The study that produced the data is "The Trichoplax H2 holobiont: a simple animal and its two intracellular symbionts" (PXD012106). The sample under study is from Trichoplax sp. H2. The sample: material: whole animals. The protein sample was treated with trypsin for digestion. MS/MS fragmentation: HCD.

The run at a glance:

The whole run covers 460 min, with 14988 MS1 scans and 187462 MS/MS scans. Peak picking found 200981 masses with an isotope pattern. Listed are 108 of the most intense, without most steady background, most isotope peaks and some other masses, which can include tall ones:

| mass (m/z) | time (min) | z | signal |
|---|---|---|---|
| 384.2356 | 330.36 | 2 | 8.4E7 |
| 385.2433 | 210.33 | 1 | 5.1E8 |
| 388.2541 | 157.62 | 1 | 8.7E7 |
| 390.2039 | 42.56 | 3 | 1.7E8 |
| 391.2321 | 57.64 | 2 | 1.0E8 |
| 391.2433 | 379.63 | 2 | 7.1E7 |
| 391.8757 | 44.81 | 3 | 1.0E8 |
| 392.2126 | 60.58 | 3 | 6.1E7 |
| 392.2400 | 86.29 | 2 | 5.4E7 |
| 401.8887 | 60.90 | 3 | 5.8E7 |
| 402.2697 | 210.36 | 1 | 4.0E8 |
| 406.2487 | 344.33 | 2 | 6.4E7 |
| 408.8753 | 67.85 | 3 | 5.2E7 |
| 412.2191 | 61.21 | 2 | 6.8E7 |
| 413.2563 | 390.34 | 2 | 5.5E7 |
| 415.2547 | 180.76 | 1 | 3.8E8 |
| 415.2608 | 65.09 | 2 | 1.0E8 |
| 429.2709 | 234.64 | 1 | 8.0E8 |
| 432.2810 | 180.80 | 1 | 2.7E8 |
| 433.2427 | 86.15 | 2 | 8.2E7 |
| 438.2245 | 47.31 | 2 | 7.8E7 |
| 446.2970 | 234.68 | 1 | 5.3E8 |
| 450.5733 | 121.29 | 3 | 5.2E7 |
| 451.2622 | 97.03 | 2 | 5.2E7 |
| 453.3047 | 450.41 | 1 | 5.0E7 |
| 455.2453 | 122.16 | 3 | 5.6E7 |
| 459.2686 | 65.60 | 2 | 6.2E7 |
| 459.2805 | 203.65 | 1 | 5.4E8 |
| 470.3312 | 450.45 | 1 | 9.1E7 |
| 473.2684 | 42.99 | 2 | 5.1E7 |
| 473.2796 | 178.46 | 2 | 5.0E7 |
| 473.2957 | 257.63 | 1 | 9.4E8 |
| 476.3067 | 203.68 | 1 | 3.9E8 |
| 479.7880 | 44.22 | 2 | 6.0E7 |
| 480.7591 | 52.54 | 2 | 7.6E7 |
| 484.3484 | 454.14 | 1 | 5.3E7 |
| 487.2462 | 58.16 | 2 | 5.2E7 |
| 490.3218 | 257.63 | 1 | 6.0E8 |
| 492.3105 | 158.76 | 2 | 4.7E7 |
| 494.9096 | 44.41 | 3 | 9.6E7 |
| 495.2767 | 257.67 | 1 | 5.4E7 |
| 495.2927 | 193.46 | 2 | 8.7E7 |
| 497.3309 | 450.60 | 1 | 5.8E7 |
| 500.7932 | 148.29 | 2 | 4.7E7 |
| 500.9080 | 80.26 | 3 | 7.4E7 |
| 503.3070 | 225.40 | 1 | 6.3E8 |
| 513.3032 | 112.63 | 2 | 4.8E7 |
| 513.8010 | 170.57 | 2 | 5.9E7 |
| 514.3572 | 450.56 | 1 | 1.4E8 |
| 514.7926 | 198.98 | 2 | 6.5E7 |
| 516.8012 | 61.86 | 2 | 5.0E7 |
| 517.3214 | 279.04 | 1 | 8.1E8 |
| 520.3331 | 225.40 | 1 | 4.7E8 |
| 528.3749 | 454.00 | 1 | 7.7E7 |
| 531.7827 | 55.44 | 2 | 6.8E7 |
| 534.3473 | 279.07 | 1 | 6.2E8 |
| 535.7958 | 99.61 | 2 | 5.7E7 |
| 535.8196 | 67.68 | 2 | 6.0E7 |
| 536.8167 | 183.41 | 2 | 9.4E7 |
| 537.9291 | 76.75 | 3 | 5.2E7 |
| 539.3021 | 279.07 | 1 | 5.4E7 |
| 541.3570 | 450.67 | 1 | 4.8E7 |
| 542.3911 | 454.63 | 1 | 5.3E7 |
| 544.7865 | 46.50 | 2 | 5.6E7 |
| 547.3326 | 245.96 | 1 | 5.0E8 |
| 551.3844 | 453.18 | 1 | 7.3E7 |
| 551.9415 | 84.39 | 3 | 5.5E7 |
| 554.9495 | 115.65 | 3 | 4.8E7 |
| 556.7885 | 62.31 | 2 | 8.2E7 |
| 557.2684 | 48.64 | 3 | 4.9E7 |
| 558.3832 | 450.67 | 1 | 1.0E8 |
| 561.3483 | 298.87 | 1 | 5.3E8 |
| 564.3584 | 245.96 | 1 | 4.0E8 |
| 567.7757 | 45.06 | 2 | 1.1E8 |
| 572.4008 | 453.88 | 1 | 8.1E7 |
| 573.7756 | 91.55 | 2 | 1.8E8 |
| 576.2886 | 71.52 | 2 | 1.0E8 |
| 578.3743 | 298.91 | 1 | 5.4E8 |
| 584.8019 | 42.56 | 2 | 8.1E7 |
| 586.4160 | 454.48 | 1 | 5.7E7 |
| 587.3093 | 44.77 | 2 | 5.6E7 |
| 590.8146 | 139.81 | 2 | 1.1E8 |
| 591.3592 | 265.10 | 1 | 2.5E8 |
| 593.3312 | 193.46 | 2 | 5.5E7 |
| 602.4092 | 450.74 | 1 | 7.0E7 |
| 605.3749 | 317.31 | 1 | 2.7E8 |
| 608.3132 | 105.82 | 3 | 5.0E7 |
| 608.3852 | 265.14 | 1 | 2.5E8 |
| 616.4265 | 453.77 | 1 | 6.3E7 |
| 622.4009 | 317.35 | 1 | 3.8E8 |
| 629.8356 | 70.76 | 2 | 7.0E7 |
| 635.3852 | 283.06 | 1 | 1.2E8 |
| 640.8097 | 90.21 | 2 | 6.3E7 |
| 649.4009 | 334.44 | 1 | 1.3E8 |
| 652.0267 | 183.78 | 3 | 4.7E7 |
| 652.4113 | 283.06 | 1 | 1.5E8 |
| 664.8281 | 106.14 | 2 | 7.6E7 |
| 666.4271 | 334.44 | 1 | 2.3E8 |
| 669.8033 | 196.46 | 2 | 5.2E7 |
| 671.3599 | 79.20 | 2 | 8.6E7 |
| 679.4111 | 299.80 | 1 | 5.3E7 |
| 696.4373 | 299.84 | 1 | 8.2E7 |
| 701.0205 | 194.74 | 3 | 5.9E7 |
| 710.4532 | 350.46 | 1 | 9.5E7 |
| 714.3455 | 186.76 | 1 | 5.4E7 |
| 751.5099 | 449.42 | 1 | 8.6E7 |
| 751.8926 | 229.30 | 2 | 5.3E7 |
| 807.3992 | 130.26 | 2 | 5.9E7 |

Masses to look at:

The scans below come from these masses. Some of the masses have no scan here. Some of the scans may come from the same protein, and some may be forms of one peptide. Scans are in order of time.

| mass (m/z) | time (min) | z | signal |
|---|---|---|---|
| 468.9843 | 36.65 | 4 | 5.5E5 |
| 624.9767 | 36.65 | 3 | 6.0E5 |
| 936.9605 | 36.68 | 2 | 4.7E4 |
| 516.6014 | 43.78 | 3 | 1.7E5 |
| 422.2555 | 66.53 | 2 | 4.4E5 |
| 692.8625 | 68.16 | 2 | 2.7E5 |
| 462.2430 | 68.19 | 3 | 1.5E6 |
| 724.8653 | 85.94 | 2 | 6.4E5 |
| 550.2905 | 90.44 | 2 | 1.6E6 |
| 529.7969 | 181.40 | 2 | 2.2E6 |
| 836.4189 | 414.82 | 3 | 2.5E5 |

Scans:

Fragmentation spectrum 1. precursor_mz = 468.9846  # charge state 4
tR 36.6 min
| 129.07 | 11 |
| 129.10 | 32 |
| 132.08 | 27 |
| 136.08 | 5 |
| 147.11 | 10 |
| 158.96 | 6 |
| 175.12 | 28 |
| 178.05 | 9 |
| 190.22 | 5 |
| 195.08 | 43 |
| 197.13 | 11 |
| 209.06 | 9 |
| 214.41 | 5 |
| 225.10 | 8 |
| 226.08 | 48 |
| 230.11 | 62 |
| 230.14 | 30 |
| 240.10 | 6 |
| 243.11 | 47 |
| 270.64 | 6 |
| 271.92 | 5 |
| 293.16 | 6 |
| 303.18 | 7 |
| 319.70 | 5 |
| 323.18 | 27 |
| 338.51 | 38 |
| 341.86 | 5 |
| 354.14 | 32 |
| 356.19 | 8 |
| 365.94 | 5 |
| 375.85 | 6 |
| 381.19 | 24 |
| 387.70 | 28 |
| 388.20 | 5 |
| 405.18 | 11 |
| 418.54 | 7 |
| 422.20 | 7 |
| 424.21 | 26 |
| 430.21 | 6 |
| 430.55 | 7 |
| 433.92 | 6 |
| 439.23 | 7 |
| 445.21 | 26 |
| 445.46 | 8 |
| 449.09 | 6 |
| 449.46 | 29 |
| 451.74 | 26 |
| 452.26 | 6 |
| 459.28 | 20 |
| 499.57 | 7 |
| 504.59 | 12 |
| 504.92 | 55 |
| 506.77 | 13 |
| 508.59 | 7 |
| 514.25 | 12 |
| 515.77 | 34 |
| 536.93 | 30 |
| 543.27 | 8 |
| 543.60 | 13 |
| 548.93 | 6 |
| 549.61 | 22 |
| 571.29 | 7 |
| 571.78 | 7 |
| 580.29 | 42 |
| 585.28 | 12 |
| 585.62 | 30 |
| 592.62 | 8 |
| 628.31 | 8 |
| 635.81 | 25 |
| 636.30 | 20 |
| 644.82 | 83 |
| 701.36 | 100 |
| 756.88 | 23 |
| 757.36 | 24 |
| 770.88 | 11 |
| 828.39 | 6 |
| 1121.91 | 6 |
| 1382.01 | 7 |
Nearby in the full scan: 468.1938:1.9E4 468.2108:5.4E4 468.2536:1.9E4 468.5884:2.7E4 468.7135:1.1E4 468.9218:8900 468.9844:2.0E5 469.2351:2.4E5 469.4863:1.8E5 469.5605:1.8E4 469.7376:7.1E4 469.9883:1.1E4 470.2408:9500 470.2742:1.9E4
Possible sequences:
1) TQNQIEEQKEADRQR (secure)
Source protein: Uncharacterized protein (TRIADDRAFT_56769, B3RWJ3, Trichoplax adhaerens)
Identified fragments: {"175.12": "y1", "230.11": "b2", "230.14": "y3²⁺", "243.11": "int(QN)", "303.18": "y2", "323.18": "y5²⁺", "387.70": "y6²⁺", "430.21": "y10³⁺", "430.55": "y10³⁺ 13C", "451.74": "y7²⁺", "459.28": "y3", "506.77": "y8-H2O²⁺", "515.77": "y8²⁺", "571.29": "y9-H2O²⁺", "571.78": "y9-NH3²⁺", "580.29": "y9²⁺", "628.31": "y5-NH3", "635.81": "y10-H2O²⁺", "636.30": "y10-NH3²⁺", "644.82": "y10²⁺", "701.36": "y11²⁺", "756.88": "y12-NH3²⁺", "757.36": "y6-NH3"}

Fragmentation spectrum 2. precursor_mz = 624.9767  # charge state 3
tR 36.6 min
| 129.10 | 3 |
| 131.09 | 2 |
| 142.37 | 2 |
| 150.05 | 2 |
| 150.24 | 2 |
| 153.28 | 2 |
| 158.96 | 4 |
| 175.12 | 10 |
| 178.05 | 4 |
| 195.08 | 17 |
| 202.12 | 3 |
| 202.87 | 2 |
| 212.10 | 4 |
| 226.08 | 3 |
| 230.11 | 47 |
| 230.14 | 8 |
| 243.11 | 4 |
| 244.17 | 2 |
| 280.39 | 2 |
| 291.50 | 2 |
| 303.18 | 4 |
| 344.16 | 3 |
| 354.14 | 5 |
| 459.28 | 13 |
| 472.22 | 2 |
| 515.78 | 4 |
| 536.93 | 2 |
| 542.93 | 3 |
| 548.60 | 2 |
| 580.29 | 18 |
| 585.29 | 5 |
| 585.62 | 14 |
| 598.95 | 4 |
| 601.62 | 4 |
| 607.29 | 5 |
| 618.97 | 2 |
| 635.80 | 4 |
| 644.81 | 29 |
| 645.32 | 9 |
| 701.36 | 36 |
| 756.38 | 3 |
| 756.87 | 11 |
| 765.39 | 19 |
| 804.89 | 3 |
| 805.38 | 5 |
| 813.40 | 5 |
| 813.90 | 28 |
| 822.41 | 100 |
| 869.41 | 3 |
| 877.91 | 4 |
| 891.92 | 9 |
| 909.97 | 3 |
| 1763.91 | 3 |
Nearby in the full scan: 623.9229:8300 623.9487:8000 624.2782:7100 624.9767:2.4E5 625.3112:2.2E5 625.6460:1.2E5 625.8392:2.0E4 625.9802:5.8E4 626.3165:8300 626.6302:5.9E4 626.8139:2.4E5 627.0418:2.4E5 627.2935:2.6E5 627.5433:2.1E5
Same neutral mass as scan 1, in a different charge state and at about the same time. The peaks in common include scan 1's y1, y2, y3, y3²⁺, y8²⁺, y9²⁺, y10²⁺ and y11²⁺.
Possible sequences:
1) TQNQIEEQKEADRQR (secure)
Source protein: Uncharacterized protein (TRIADDRAFT_56769, B3RWJ3, Trichoplax adhaerens)
Identified fragments: {"175.12": "y1", "202.12": "a2", "212.10": "b2-H2O", "230.11": "b2", "230.14": "y3²⁺", "243.11": "int(QN)", "303.18": "y2", "344.16": "b3", "459.28": "y3", "472.22": "b4", "515.78": "y8²⁺", "548.60": "y13³⁺", "580.29": "y9²⁺", "585.29": "b5", "618.97": "prec-H2O³⁺", "635.80": "y10-H2O²⁺", "644.81": "y10²⁺", "701.36": "y11²⁺", "756.38": "y6-H2O", "756.87": "y12-NH3²⁺", "765.39": "y12²⁺", "813.40": "y13-H2O²⁺", "813.90": "y13-NH3²⁺", "822.41": "y13²⁺", "877.91": "y14-NH3²⁺"}

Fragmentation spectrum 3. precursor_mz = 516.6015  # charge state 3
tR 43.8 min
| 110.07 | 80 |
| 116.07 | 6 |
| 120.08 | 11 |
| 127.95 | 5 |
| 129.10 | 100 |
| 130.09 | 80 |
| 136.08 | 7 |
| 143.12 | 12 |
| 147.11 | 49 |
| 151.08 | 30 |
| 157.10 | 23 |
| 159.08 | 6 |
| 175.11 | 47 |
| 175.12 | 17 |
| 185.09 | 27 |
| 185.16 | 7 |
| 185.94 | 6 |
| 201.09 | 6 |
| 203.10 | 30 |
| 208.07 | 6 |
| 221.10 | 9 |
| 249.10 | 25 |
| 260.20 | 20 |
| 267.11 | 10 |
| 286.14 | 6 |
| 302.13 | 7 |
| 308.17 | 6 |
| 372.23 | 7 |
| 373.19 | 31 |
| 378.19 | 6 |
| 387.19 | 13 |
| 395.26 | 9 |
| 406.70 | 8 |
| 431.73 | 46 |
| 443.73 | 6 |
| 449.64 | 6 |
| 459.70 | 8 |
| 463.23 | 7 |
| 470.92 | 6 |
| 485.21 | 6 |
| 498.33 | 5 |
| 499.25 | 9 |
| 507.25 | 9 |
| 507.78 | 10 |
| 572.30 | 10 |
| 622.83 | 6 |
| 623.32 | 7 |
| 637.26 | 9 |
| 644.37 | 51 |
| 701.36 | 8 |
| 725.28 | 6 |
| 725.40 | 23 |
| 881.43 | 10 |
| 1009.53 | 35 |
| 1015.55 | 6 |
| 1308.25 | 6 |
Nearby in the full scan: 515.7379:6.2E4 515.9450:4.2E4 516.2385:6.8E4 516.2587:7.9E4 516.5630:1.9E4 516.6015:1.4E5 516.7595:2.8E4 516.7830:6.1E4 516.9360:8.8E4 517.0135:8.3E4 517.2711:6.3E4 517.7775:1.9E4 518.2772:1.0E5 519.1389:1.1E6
Possible sequences:
1) TTTTEAAEVPKGQSK (secure)
Source protein: Uncharacterized protein (TRIADDRAFT_56769, B3RWJ3, Trichoplax adhaerens)
Identified fragments: {"129.10": "y1-H2O", "130.09": "y1-NH3", "147.11": "y1", "175.11": "a2", "185.09": "b2-H2O", "203.10": "b2", "286.14": "b3-H2O", "302.13": "int(TEA)", "372.23": "y7²⁺", "387.19": "b4-H2O", "507.78": "y10²⁺", "572.30": "y11²⁺", "622.83": "y12²⁺", "644.37": "y6"}

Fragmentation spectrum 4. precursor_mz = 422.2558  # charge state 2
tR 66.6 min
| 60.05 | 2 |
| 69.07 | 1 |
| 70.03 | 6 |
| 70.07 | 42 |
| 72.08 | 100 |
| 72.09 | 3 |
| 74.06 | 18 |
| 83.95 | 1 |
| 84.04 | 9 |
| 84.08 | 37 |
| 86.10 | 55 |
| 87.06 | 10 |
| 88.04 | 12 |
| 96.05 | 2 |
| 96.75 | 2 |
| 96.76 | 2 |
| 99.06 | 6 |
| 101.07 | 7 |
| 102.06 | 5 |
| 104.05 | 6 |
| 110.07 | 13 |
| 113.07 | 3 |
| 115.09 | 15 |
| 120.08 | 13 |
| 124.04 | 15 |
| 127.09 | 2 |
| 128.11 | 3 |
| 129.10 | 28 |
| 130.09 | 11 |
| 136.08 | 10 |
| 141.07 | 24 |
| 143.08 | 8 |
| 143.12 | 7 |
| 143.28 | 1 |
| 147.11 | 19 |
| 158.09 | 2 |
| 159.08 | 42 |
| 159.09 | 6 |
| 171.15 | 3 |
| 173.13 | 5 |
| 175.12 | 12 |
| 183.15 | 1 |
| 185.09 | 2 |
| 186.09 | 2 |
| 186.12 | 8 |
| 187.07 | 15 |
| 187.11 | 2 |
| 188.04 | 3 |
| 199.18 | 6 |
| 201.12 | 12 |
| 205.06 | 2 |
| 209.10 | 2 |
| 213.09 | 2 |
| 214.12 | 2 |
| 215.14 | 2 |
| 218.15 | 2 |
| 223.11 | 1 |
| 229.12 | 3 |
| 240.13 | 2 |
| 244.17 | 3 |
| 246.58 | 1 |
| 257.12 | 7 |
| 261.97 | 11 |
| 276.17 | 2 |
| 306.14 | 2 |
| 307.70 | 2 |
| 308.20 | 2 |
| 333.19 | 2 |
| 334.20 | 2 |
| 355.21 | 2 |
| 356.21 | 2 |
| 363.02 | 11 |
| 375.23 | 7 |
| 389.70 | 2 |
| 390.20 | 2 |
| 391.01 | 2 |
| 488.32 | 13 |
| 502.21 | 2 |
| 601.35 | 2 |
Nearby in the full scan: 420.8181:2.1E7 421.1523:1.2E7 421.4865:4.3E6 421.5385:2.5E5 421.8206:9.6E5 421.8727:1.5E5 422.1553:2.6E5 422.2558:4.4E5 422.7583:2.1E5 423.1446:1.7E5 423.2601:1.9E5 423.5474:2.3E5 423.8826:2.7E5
Possible sequences:
1) AANVLVTR (secure)
Source protein: Protein kinase domain-containing protein (TRIADDRAFT_20854, B3RNM6, Trichoplax adhaerens)
Identified fragments: {"72.08": "imm V", "74.06": "imm T", "86.10": "imm L/I", "87.06": "imm N", "115.09": "a2", "143.08": "b2", "158.09": "y1-NH3", "175.12": "y1", "257.12": "b3", "276.17": "y2", "375.23": "y3", "488.32": "y4"}

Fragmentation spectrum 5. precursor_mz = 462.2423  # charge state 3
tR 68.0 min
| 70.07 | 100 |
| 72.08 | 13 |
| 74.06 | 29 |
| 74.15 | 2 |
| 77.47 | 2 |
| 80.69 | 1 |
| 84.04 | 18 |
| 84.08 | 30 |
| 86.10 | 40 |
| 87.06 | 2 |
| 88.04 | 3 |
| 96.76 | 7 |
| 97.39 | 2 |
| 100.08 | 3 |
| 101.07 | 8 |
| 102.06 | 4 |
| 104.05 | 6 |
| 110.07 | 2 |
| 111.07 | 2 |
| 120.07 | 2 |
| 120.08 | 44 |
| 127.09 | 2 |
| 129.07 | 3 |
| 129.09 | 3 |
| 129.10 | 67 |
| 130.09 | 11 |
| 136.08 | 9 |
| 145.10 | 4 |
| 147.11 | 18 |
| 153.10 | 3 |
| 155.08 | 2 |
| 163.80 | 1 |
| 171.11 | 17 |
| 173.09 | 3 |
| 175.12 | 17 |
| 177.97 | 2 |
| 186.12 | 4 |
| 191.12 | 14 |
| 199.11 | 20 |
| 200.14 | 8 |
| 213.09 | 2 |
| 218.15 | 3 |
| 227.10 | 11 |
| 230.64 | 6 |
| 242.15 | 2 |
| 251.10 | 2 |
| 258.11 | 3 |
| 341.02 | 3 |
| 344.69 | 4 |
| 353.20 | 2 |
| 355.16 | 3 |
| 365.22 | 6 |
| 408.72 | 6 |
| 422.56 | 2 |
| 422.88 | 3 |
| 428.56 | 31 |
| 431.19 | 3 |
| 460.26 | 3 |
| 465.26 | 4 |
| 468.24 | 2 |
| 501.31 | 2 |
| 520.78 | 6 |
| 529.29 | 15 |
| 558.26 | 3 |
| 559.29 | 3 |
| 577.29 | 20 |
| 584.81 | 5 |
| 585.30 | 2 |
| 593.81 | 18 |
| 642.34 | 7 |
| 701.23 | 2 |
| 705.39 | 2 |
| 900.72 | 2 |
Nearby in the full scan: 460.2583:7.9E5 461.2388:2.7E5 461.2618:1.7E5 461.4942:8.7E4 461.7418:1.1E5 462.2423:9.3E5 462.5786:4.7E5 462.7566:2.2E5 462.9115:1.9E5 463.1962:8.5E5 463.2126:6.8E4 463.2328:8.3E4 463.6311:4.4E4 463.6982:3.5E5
Possible sequences:
1) TPEQIQLDRER (secure)
Source protein: Uncharacterized protein (TRIADDRAFT_56769, B3RWJ3, Trichoplax adhaerens)
Identified fragments: {"70.07": "imm P", "74.06": "a1", "84.04": "imm E-H2O", "86.10": "imm L/I", "88.04": "imm D", "101.07": "imm Q", "102.06": "imm E", "171.11": "a2", "175.12": "y1", "199.11": "b2", "227.10": "int(PE)", "230.64": "y3²⁺", "242.15": "int(QI)", "258.11": "int(EQ)", "344.69": "y5²⁺", "355.16": "int(PEQ)", "408.72": "y6²⁺", "428.56": "y10³⁺", "460.26": "y3", "465.26": "y7²⁺", "520.78": "y8-NH3²⁺", "529.29": "y8²⁺", "558.26": "y4-NH3", "584.81": "y9-H2O²⁺", "585.30": "y9-NH3²⁺", "593.81": "y9²⁺", "642.34": "y10²⁺"}
Probably mixed in: FAKPDFAK (2+), giving y1 147.11, y2 218.15, y3 365.22, b5 559.29, y5 577.29, y6 705.39

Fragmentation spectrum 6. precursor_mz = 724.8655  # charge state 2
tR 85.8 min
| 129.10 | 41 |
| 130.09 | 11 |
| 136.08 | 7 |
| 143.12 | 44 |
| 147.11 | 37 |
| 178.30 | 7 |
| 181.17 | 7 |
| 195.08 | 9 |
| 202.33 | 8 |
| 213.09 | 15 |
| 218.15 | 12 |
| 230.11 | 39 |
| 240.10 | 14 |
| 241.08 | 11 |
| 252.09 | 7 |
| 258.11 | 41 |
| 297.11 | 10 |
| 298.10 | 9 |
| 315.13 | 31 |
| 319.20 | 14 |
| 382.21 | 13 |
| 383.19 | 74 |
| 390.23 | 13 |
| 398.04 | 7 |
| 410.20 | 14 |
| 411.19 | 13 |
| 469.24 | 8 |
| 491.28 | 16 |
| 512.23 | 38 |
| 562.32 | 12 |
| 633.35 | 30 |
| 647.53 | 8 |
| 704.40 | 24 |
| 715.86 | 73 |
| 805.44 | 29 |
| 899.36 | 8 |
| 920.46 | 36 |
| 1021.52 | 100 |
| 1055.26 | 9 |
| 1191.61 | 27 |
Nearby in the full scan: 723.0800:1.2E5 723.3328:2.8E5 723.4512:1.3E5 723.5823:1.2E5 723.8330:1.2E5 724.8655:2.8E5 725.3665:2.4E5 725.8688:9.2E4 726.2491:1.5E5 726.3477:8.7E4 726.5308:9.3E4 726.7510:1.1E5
Possible sequences:
1) QEGITDTAAATATAK (secure)
Source protein: Uncharacterized protein (TRIADDRAFT_56769, B3RWJ3, Trichoplax adhaerens)
Identified fragments: {"129.10": "y1-H2O", "130.09": "y1-NH3", "147.11": "y1", "218.15": "y2", "230.11": "a2", "240.10": "b2-H2O", "241.08": "b2-NH3", "258.11": "b2", "297.11": "b3-H2O", "298.10": "b3-NH3", "315.13": "b3", "319.20": "y3", "390.23": "y4", "410.20": "b4-H2O", "411.19": "b4-NH3", "491.28": "y5", "512.23": "b5-NH3", "562.32": "y6", "633.35": "y7", "704.40": "y8", "715.86": "prec-H2O²⁺", "805.44": "y9", "920.46": "y10", "1021.52": "y11", "1191.61": "y13"}

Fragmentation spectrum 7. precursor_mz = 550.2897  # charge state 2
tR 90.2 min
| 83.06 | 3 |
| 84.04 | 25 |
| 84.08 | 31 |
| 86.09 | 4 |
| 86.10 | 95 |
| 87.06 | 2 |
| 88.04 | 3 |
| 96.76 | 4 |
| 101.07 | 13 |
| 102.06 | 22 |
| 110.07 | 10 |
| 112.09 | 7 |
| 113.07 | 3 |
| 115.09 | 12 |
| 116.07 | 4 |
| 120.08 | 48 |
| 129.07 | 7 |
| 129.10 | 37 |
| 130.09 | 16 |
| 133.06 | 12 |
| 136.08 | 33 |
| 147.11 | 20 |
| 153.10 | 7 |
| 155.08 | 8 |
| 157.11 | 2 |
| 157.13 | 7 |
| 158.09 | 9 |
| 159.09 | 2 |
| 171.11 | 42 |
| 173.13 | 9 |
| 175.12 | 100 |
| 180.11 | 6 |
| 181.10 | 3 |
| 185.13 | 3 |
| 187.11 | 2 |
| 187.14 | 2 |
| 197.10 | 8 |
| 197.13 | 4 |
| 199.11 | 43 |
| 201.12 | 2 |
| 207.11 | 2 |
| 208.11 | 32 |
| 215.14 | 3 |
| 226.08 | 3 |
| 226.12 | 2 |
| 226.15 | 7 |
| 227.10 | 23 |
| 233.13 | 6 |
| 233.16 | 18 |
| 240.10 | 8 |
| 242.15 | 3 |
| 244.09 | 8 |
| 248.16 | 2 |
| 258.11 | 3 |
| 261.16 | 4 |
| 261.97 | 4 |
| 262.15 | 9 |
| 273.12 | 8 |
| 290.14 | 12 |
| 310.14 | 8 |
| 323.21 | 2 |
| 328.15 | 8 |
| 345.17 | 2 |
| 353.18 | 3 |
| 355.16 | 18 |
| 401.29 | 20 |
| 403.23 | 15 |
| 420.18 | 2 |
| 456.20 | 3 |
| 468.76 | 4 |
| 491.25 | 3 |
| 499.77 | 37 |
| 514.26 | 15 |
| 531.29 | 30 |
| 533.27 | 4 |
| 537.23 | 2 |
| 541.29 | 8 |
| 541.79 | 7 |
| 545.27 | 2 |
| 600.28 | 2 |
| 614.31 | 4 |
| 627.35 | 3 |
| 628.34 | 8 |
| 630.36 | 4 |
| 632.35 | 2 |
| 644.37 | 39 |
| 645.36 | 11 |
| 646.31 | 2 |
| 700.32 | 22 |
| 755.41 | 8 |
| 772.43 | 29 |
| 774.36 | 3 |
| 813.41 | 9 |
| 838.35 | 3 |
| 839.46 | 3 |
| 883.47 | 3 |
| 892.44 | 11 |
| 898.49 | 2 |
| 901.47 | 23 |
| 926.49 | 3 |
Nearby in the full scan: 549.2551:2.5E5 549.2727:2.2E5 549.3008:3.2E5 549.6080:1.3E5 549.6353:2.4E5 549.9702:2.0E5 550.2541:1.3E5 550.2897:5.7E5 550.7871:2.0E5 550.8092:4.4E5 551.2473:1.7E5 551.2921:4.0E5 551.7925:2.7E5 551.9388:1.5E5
Relative to scan 5, this peptide measures about 285.14 Da lighter. Shared peaks include that scan's b2 and y1. Moved by the same mass, divided by the ion's charge: that scan's y10²⁺ to 499.77 (y8²⁺ here).
Possible sequences:
1) TPEQIQLDR (secure)
Source protein: Uncharacterized protein (TRIADDRAFT_56769, B3RWJ3, Trichoplax adhaerens)
Identified fragments: {"84.04": "imm E-H2O", "86.10": "imm L/I", "88.04": "imm D", "101.07": "imm Q", "102.06": "imm E", "112.09": "imm R-NH3", "157.11": "y1-H2O", "158.09": "y1-NH3", "171.11": "a2", "175.12": "y1", "181.10": "b2-H2O", "199.11": "b2", "227.10": "int(PE)", "240.10": "int(EQ-H2O)", "242.15": "int(QI)", "258.11": "int(EQ)", "273.12": "y2-NH3", "290.14": "y2", "310.14": "b3-H2O", "328.15": "b3", "355.16": "int(PEQ)", "403.23": "y3", "456.20": "b4", "491.25": "y8-NH3²⁺", "499.77": "y8²⁺", "514.26": "y4-NH3", "531.29": "y4", "541.29": "prec-H2O²⁺", "627.35": "y5-NH3", "644.37": "y5", "755.41": "y6-NH3", "772.43": "y6", "883.47": "y7-H2O", "901.47": "y7"}
Probably mixed in: GRIEEDLIR (2+), giving y3 401.29, b6 700.32, b7 813.41, b8 926.49

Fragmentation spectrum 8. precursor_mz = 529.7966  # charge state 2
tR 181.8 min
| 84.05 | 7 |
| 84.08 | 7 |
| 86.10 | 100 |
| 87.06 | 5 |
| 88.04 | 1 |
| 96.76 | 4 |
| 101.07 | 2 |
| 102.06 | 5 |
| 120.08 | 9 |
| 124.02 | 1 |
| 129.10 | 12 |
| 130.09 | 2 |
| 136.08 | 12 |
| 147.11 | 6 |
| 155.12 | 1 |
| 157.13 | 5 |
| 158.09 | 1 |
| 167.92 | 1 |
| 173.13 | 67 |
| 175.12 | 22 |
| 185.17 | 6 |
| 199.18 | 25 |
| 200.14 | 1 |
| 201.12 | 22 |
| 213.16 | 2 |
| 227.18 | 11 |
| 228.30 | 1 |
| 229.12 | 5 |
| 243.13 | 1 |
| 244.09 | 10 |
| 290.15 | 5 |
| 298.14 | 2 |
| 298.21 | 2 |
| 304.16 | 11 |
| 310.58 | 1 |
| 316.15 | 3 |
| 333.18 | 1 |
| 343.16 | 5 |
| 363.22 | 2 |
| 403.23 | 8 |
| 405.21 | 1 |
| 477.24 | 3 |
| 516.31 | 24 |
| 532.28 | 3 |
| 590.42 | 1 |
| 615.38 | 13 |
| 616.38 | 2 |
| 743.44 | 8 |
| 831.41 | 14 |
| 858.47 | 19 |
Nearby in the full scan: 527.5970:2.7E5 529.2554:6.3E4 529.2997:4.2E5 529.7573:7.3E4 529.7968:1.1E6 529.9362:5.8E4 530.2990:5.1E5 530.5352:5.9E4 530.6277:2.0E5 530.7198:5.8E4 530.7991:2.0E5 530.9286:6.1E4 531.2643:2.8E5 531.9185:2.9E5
Possible sequences:
1) SLDQVLLDR (secure)
Source protein: Uncharacterized protein (TRIADDRAFT_56769, B3RWJ3, Trichoplax adhaerens)
Identified fragments: {"84.05": "imm Q-NH3", "86.10": "imm L/I", "88.04": "imm D", "101.07": "imm Q", "158.09": "y1-NH3", "173.13": "a2", "175.12": "y1", "185.17": "int(VL-CO)", "199.18": "int(LL-CO)", "201.12": "b2", "213.16": "int(VL)", "227.18": "int(LL)", "229.12": "int(LD)", "244.09": "int(DQ)", "290.15": "y2", "298.14": "b3-H2O", "316.15": "b3", "343.16": "int(DQV)", "363.22": "y6-H2O²⁺", "403.23": "y3", "516.31": "y4", "615.38": "y5", "743.44": "y6", "858.47": "y7"}

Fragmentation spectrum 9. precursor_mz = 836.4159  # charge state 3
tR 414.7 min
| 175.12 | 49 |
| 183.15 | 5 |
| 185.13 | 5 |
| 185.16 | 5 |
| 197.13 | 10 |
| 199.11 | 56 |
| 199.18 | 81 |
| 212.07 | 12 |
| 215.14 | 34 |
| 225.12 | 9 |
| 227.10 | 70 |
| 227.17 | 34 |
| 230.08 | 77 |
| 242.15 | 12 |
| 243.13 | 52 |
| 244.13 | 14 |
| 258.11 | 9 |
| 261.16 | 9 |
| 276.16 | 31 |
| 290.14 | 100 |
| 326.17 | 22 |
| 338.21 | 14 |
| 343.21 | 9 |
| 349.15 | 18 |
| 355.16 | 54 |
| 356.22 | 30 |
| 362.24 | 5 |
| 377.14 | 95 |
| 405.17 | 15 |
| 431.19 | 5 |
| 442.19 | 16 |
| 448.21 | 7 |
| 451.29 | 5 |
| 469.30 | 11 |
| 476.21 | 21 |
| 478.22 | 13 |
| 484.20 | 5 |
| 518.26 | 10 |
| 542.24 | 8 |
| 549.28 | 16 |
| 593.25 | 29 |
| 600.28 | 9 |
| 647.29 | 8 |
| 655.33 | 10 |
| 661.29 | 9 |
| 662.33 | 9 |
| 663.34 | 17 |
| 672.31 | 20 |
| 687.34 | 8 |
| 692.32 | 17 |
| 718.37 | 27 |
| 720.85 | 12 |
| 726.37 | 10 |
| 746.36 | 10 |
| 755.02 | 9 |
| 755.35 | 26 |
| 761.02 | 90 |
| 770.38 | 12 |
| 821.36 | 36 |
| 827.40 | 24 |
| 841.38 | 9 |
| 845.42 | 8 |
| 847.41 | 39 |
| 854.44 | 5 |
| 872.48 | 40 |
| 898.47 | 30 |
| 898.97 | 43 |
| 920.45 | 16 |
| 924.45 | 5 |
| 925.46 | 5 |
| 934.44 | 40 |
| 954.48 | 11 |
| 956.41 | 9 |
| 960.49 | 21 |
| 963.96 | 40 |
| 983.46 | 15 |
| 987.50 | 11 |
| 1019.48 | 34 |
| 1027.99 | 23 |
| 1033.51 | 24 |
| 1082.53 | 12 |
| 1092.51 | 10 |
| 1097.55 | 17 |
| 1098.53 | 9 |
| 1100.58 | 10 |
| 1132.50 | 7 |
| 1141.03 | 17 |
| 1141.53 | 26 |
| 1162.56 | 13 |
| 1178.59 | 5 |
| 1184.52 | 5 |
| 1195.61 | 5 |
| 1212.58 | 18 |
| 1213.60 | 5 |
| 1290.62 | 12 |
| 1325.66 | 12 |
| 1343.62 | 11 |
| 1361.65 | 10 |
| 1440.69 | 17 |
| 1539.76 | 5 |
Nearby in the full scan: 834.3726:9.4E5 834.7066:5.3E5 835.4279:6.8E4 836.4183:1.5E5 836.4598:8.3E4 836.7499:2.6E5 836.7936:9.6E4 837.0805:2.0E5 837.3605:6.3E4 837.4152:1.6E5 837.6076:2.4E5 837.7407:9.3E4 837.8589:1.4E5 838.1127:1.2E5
Possible sequences:
1) LLPEQSWNVDLDHLESLIDDR (secure)
Source protein: Tyrosine aminotransferase (TRIADDRAFT_33190, B3SCB8, Trichoplax adhaerens)
Identified fragments: {"175.12": "y1", "199.18": "a2", "227.17": "b2", "290.14": "y2", "355.16": "int(PEQ)", "405.17": "y3", "442.19": "int(PEQS)", "518.26": "y4", "549.28": "y9²⁺", "663.34": "y11²⁺", "718.37": "y6", "720.85": "y12²⁺", "761.02": "y19³⁺", "770.38": "y13²⁺", "827.40": "y14²⁺", "847.41": "y7", "854.44": "b7", "960.49": "y8", "963.96": "y16²⁺", "1019.48": "y17-NH3²⁺", "1027.99": "y17²⁺", "1092.51": "y18²⁺", "1097.55": "y9", "1141.03": "y19²⁺", "1141.53": "y19²⁺ 13C", "1212.58": "y10", "1325.66": "y11", "1440.69": "y12", "1539.76": "y13"}

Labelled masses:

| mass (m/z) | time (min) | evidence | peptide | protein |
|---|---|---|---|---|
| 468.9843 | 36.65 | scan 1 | TQNQIEEQKEADRQR | Uncharacterized protein (B3RWJ3) |
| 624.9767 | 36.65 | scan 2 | TQNQIEEQKEADRQR | Uncharacterized protein (B3RWJ3) |
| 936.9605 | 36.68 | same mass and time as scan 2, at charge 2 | TQNQIEEQKEADRQR | Uncharacterized protein (B3RWJ3) |
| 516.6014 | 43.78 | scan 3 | TTTTEAAEVPKGQSK | Uncharacterized protein (B3RWJ3) |
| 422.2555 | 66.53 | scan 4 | AANVLVTR | Protein kinase domain-containing protein (B3RNM6) |
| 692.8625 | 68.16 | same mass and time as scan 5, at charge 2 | TPEQIQLDRER | Uncharacterized protein (B3RWJ3) |
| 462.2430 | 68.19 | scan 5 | TPEQIQLDRER | Uncharacterized protein (B3RWJ3) |
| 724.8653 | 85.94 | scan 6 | QEGITDTAAATATAK | Uncharacterized protein (B3RWJ3) |
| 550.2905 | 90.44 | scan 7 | TPEQIQLDR | Uncharacterized protein (B3RWJ3) |
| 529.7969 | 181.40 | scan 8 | SLDQVLLDR | Uncharacterized protein (B3RWJ3) |
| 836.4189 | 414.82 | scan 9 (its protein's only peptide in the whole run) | LLPEQSWNVDLDHLESLIDDR | Tyrosine aminotransferase (B3SCB8) (rests on one peptide) |

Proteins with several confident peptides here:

- Scans 1, 2, 3, 5, 6, 7 and 8: 6 peptides of Uncharacterized protein (TRIADDRAFT_56769, B3RWJ3, Trichoplax adhaerens). These scans cover residues 51-59, 120-134, 143-153, 176-190 and 265-279 of its 298 residues.